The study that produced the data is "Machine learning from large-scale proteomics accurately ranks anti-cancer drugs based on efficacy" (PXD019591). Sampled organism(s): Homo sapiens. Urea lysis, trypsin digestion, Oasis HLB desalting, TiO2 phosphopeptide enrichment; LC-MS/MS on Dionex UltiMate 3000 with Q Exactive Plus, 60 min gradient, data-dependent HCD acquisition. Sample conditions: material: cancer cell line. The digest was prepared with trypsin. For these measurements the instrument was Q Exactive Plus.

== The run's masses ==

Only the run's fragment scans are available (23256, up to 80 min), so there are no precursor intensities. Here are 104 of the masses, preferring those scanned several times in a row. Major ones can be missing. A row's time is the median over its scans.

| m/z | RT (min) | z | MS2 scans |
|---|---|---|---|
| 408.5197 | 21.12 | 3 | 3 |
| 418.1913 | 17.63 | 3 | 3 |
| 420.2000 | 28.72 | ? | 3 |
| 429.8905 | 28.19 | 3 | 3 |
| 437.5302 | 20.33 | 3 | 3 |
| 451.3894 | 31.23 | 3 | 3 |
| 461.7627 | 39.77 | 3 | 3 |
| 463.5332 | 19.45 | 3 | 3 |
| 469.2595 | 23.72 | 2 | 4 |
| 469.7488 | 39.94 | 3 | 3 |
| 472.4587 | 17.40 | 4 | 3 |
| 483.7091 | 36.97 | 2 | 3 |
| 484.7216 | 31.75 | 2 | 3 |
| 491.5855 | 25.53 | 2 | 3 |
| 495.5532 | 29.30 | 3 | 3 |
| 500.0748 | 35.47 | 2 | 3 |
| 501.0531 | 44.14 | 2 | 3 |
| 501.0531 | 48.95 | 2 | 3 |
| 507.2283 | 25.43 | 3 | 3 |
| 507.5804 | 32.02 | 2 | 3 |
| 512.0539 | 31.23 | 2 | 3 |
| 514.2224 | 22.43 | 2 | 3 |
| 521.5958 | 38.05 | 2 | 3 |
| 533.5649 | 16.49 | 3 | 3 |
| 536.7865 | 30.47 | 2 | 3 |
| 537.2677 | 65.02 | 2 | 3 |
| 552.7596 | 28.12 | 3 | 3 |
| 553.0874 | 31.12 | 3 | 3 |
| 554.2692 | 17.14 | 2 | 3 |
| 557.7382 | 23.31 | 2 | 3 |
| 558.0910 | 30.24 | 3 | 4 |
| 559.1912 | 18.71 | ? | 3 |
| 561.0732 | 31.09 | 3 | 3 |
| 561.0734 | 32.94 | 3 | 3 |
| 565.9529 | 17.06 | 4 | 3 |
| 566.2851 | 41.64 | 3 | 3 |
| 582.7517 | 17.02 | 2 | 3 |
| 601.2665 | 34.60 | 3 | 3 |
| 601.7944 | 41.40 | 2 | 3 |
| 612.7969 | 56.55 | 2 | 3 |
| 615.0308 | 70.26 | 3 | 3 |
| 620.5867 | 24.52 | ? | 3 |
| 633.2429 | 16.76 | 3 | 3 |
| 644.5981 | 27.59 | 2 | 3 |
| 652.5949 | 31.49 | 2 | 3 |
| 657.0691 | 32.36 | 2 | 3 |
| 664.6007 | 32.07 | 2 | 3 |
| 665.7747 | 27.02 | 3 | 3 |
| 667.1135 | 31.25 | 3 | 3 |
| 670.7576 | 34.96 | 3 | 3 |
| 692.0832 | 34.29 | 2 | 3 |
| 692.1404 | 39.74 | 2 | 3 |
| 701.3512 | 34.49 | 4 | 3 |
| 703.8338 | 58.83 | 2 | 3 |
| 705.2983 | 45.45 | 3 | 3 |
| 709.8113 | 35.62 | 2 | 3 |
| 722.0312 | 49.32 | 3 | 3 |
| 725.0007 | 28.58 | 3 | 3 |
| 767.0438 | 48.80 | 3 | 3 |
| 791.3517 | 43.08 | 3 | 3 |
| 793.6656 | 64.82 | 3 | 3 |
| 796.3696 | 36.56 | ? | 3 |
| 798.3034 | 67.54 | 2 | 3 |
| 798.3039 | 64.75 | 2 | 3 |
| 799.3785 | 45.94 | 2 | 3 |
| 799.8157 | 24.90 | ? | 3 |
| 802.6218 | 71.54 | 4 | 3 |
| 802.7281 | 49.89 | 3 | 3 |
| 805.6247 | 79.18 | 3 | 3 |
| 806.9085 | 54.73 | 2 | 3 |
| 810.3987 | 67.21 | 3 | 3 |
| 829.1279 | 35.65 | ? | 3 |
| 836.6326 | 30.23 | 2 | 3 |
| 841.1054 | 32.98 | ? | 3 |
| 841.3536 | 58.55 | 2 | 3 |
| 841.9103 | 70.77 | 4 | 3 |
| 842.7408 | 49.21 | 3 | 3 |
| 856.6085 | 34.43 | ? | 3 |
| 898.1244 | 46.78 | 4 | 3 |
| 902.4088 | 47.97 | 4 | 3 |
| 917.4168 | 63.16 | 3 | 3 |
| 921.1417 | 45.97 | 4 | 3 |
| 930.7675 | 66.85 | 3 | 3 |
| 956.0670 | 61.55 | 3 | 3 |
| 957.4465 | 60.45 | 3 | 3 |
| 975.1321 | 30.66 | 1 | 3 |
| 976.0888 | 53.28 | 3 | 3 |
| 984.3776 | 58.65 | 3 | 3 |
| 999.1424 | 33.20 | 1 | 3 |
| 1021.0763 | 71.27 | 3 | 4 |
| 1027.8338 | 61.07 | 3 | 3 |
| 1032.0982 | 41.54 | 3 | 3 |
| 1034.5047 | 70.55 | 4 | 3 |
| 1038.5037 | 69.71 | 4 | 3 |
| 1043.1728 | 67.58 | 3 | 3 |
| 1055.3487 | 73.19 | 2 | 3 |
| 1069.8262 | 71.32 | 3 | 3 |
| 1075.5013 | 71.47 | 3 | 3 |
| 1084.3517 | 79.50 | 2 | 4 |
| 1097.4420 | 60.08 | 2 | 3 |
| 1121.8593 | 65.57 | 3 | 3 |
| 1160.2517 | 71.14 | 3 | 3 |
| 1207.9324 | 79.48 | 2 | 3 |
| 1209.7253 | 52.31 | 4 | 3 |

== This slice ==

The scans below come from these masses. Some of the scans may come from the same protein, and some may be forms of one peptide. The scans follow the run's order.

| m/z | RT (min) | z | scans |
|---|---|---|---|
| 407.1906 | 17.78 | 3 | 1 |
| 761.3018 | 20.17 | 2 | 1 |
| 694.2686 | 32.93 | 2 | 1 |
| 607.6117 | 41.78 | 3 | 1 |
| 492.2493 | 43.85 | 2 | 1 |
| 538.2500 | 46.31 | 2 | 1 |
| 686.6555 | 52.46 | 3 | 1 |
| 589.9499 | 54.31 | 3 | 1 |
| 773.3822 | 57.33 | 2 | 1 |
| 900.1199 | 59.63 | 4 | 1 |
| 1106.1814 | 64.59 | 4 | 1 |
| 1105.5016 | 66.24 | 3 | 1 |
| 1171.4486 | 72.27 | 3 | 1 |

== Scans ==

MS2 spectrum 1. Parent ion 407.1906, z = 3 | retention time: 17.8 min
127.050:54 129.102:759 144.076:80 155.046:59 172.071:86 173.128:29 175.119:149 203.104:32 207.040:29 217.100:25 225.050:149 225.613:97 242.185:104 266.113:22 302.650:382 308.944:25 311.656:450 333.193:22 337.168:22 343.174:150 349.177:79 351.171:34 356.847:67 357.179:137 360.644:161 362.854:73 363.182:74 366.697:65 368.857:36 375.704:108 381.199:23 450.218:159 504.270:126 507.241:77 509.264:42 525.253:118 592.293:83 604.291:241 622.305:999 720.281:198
Fragment matches: 622.31 = y6-98, 311.66 = y6-98(2+), 720.28 = y6, 360.64 = y6(2+), 175.12 = y1, 504.27 = y10-98(2+), 525.25 = y5-98, 375.70 = y7-98(2+), 242.19 = LK internal, 172.07 = b2, 144.08 = a2, 155.05 = b2-17, 381.20 = y3-98
Interpretation: NGSLKPGSS(ph)HR
Probability correct: 50%
Close rivals: NGSLKPGS(ph)SHR (50%)

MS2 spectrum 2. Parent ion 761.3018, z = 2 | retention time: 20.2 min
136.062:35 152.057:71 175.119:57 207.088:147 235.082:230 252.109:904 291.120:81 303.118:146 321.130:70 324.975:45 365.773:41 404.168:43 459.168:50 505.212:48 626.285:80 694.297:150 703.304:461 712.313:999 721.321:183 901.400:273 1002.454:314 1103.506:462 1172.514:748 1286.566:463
Fragment matches: 712.31 = parent-98(2+), 252.11 = b2, 1172.51 = y12-98, 1286.57 = y13-98, 1103.51 = y11, 1002.45 = y10, 901.40 = y9, 235.08 = b2-17, 626.29 = y6, 321.13 = b3-98, 175.12 = y1
Interpretation: HNS(ph)TTSSTSSGGYR
Probability correct: 90%
Close rivals: HNST(ph)TSSTSSGGYR (10%)

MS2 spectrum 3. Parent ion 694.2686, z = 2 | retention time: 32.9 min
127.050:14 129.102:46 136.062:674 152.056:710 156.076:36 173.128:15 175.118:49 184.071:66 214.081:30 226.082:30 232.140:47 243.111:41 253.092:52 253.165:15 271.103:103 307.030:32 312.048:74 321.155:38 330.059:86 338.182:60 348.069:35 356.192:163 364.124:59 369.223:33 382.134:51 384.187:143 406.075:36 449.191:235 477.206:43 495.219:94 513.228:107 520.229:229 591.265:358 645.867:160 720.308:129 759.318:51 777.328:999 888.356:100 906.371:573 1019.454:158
Fragment matches: 777.33 = y8, 906.37 = y9, 591.27 = y6, 449.19 = y4, 520.23 = y5, 1019.45 = y10, 384.19 = b5-98, 720.31 = y7, 513.23 = b6-98, 271.10 = b4-98, 888.36 = y9-18, 184.07 = b3-98, 759.32 = y8-18, 175.12 = y1, 232.14 = y2, 127.05 = b2-98
Interpretation: GS(ph)GSLEGEAAGC(cam)GR
Probability correct: 55%
Close rivals: GSGS(ph)LEGEAAGC(cam)GR (45%)

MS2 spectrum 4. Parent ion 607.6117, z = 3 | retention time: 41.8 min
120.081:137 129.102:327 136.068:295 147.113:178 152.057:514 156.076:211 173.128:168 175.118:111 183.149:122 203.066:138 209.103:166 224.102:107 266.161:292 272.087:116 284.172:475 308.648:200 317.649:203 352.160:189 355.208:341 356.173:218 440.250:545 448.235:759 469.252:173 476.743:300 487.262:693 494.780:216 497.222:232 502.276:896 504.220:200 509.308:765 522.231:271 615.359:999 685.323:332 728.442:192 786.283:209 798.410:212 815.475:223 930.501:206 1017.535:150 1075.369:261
Fragment matches: 615.36 = y5, 502.28 = y4, 284.17 = y2, 355.21 = y3, 129.10 = y1-18, 266.16 = y2-18, 522.23 = b5-98, 1075.37 = b10-18, 815.48 = y7, 356.17 = FAH internal, 786.28 = b7-18, 930.50 = y8, 728.44 = y6, 352.16 = b3, 147.11 = y1, 469.25 = LFAH internal, 1017.54 = y9, 120.08 = F immonium
Interpretation: VDHTS(ph)PSSDSLLFAHK
Probability correct: 80%
Close rivals: VDHT(ph)SPSSDSLLFAHK (10%); VDHTSPS(ph)SDSLLFAHK (5%)

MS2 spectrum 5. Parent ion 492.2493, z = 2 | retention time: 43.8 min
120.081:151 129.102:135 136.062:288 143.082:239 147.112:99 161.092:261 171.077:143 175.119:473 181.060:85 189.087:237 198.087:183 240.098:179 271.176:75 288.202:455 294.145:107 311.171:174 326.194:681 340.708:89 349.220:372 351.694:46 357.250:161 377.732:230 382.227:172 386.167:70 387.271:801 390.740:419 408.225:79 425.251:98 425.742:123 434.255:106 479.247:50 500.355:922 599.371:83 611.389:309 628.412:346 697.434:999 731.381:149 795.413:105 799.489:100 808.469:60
Fragment matches: 697.43 = y6-98, 500.36 = y4, 387.27 = y3, 175.12 = y1, 288.20 = y2, 349.22 = y6-98(2+), 628.41 = y5, 611.39 = y5-17, 161.09 = a2, 189.09 = b2, 171.08 = b2-18, 795.41 = y6, 271.18 = y2-17, 386.17 = b4-98
Interpretation: STS(ph)QLVLR
Probability correct: 99%

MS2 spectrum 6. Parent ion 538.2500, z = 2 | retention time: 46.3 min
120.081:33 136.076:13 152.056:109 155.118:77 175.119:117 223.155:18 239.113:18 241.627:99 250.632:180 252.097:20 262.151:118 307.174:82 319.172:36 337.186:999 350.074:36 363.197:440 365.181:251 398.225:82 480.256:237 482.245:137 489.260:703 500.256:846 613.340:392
Fragment matches: 500.26 = y4, 489.26 = parent-98(2+), 363.20 = y3, 613.34 = y5, 365.18 = b4-98, 250.63 = y4(2+), 482.25 = y4-18, 262.15 = y2, 175.12 = y1, 241.63 = y4-18(2+), 307.17 = y5(2+), 398.23 = y7-98(2+), 350.07 = b3, 252.10 = b3-98, 239.11 = HT internal
Interpretation: (pyro)-QAS(ph)LLHTSR
Probability correct: 99%

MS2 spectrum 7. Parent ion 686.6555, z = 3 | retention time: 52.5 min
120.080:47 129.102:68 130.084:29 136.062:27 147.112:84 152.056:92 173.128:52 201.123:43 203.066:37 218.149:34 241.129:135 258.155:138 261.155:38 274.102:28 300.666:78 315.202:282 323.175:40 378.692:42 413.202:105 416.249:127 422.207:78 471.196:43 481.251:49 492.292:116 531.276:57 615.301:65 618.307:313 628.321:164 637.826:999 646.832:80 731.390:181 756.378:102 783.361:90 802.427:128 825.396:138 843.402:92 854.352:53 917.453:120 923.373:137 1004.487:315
Fragment matches: 1004.49 = y10, 618.31 = y6, 315.20 = y3, 731.39 = y7, 628.32 = b6-98, 258.16 = b2, 923.37 = b8-18, 241.13 = b2-17, 802.43 = y8, 416.25 = y4, 917.45 = y9, 756.38 = b7-98, 843.40 = b8-98, 147.11 = y1, 422.21 = b8-98(2+), 129.10 = y1-18, 615.30 = b12-98(2+), 531.28 = y5, 854.35 = b7, 481.25 = b5-98, 120.08 = F immonium, 471.20 = b8(2+), 201.12 = y2-17, 378.69 = b7-98(2+), 203.07 = SD internal, 218.15 = y2, 130.08 = y1-17, 274.10 = SDA internal
Interpretation: TRPGS(ph)FQSLSDALSDTPAK
Probability correct: 98%

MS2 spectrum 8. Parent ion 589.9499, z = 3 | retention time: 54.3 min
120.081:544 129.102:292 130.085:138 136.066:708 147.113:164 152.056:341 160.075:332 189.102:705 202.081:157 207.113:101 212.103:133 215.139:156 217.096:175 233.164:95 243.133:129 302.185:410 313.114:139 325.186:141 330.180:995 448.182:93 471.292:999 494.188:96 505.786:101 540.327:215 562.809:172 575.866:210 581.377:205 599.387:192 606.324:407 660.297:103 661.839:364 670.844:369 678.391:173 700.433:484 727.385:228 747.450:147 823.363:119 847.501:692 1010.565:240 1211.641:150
Fragment matches: 471.29 = y4, 330.18 = b3-98, 847.50 = y7, 120.08 = F immonium, 700.43 = y6, 606.32 = y10(2+), 670.84 = y11(2+), 661.84 = y11-18(2+), 129.10 = y1-18, 1010.57 = y8, 727.39 = y12(2+), 599.39 = y5, 217.10 = b2-98, 562.81 = y9(2+), 147.11 = y1, 202.08 = SN internal, 215.14 = LE-28 internal, 1211.64 = y10, 325.19 = PNL internal, 130.09 = y1-17, 212.10 = PN internal, 243.13 = LE internal, 823.36 = b7-98, 660.30 = b6-98, 505.79 = y8(2+), 494.19 = ESNY internal
Interpretation: S(ph)FLESNYFTKPNLK
Probability correct: 99%

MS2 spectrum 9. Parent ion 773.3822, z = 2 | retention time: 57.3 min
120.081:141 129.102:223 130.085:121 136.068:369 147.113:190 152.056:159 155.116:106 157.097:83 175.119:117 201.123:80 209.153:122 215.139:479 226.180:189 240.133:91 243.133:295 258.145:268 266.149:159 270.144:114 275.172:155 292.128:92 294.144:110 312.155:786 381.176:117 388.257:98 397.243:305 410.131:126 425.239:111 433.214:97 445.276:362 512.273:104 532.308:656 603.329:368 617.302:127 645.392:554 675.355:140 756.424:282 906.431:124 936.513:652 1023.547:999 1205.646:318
Fragment matches: 1023.55 = y9, 312.16 = b3-98, 532.31 = y5, 936.51 = y8, 645.39 = y6, 215.14 = a2, 603.33 = y11-98(2+), 445.28 = y4, 1205.65 = y11-98, 243.13 = b2, 756.42 = y7-17, 258.15 = y2-17, 129.10 = y1-18, 147.11 = y1, 275.17 = y2, 410.13 = b3, 130.09 = y1-17, 425.24 = b4-98, 512.27 = y9(2+), 388.26 = y3, 292.13 = YQ internal, 201.12 = LS internal
Interpretation: LES(ph)LSYQLSGLQK
Probability correct: 99%

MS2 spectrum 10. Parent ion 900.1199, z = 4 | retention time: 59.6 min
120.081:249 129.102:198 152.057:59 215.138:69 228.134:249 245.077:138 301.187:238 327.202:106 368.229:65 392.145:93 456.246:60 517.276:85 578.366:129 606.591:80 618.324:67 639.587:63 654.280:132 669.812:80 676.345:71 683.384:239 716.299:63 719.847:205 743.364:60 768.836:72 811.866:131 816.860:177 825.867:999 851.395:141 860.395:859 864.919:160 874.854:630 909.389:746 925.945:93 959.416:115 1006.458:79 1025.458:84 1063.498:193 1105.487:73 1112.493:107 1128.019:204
Fragment matches: 909.39 = y16-98(2+), 120.08 = F immonium, 301.19 = y3, 719.85 = y13-98(2+), 129.10 = y1-18, 654.28 = b12(2+), 578.37 = b6-98, 392.15 = DEF internal, 517.28 = y5-98, 1025.46 = y9-98, 669.81 = b13-98(2+), 1006.46 = b9, 768.84 = y13(2+), 676.35 = b6, 618.32 = y6-98, 368.23 = b4-98, 716.30 = y6
Interpretation: VKAS(ph)PITNDGEDEFVPS(ph)DGLDKDEYTFS(ph)PGK
Probability correct: 85%

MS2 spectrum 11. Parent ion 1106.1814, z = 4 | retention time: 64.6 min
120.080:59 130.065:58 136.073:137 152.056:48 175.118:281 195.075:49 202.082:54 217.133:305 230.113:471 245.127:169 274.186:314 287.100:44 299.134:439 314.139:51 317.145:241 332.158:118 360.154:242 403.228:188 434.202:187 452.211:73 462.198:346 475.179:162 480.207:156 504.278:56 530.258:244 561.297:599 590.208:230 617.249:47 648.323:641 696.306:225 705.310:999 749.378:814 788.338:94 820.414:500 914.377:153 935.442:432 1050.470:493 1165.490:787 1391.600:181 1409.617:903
Fragment matches: 705.31 = y13(2+), 1409.62 = y13, 749.38 = y7, 1165.49 = y11, 648.32 = y6, 561.30 = y5, 820.41 = y8, 1050.47 = y10, 230.11 = b2, 299.13 = b3-18, 935.44 = y9, 462.20 = b4-18, 274.19 = y2, 217.13 = PF-28 internal, 175.12 = y1, 360.15 = PFD internal, 317.15 = b3, 590.21 = PFDDD internal, 696.31 = y13-18(2+), 403.23 = y3, 1391.60 = y13-18, 245.13 = PF internal, 475.18 = PFDD internal, 480.21 = b4, 136.07 = Y immonium, 332.16 = PFS internal, 452.21 = a4, 120.08 = F immonium, 504.28 = y4, 202.08 = SN internal, 287.10 = NGD internal
Interpretation: TQSYPTDWS(ph)DDESNNPFSSTDANGDSNPFDDDATSGTEVR
Probability correct: 25%
Close rivals: TQSYPTDWSDDES(ph)NNPFSSTDANGDSNPFDDDATSGTEVR (15%); TQSYPTDWSDDESNNPFS(ph)STDANGDSNPFDDDATSGTEVR (15%); TQSYPTDWSDDESNNPFSS(ph)TDANGDSNPFDDDATSGTEVR (10%)

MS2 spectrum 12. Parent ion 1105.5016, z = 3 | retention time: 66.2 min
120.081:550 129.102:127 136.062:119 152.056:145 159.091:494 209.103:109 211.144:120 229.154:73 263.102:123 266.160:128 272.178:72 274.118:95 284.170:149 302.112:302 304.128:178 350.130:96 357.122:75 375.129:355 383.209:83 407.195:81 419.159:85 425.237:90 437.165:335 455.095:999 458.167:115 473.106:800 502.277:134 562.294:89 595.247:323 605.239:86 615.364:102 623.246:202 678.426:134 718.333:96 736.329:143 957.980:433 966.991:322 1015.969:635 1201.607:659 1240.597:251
Fragment matches: 1201.61 = y11, 1015.97 = y18(2+), 120.08 = F immonium, 159.09 = W immonium, 437.17 = b4, 595.25 = a5, 966.99 = y18-98(2+), 302.11 = DW internal, 623.25 = b5, 304.13 = b3-18, 284.17 = y2, 736.33 = b6, 502.28 = y4, 266.16 = y2-18, 129.10 = y1-18, 263.10 = FD internal, 211.14 = PL internal, 209.10 = AH internal, 615.36 = y5, 274.12 = DW-28 internal, 425.24 = DPLV internal, 562.29 = PLVDH internal, 605.24 = b5-18, 419.16 = b4-18
Interpretation: SSFDWLTGSSTDPLVDHTS(ph)PSSDSLLFAHK
Probability correct: 80%
Close rivals: SSFDWLTGSSTDPLVDHT(ph)SPSSDSLLFAHK (10%)

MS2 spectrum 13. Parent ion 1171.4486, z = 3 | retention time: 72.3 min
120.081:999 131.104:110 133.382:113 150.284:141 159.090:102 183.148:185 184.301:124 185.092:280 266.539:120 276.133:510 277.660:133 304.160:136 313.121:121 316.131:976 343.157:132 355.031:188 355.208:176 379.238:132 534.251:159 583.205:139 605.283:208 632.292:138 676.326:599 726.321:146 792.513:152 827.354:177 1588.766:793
Fragment matches: 120.08 = F immonium, 316.13 = b3, 676.33 = y6, 185.09 = b2, 605.28 = y5, 534.25 = y4, 304.16 = y2
Interpretation: (ac)-AAMAPGGS(ph)GSGGGVNPFLSDS(ph)DEDDDEVAATEER
Probability correct: 10%
Close rivals: (ac)-AAMAPGGS(ph)GSGGGVNPFLS(ph)DSDEDDDEVAATEER (10%); (ac)-AAMAPGGSGS(ph)GGGVNPFLSDS(ph)DEDDDEVAATEER (10%); (ac)-AAMAPGGSGS(ph)GGGVNPFLS(ph)DSDEDDDEVAATEER (10%)

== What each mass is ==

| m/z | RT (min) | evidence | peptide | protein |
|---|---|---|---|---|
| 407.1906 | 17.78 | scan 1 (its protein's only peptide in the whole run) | NGSLKPGSS(ph)HR (site uncertain) | BTK (rests on one peptide) |
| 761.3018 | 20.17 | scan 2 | HNS(ph)TTSSTSSGGYR (site uncertain) | ABI1 |
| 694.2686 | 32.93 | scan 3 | GS(ph)GSLEGEAAGC(cam)GR (site uncertain) | ARHGAP30 |
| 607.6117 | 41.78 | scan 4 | VDHTS(ph)PSSDSLLFAHK (site uncertain) | PRKDC |
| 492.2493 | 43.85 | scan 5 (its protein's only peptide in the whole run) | STS(ph)QLVLR | PIK3R5 (rests on one peptide) |
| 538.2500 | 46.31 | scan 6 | (pyro)-QAS(ph)LLHTSR | MAST2 |
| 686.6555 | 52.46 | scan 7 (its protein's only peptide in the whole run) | TRPGS(ph)FQSLSDALSDTPAK | VIPAS39 (rests on one peptide) |
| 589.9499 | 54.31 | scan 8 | S(ph)FLESNYFTKPNLK | ZFC3H1 |
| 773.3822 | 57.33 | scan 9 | LES(ph)LSYQLSGLQK | LMNB2 |
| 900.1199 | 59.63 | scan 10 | VKAS(ph)PITNDGEDEFVPS(ph)DGLDKDEYTFS(ph)PGK | TOP2B |
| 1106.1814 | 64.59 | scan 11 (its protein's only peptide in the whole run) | TQSYPTDWS(ph)DDESNNPFSSTDANGDSNPFDDDATSGTEVR (only a guess) | PACSIN2, if the peptide is right (rests on one peptide) |
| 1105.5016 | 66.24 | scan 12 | SSFDWLTGSSTDPLVDHTS(ph)PSSDSLLFAHK (site uncertain) | PRKDC |
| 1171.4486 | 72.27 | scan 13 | (ac)-AAMAPGGS(ph)GSGGGVNPFLSDS(ph)DEDDDEVAATEER (only a guess) | RELCH, if the peptide is right |

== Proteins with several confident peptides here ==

- Scans 4 and 12: 2 peptides of DNA-dependent protein kinase catalytic subunit (PRKDC, P78527). These scans cover residues 2654-2683 of its 4128 residues.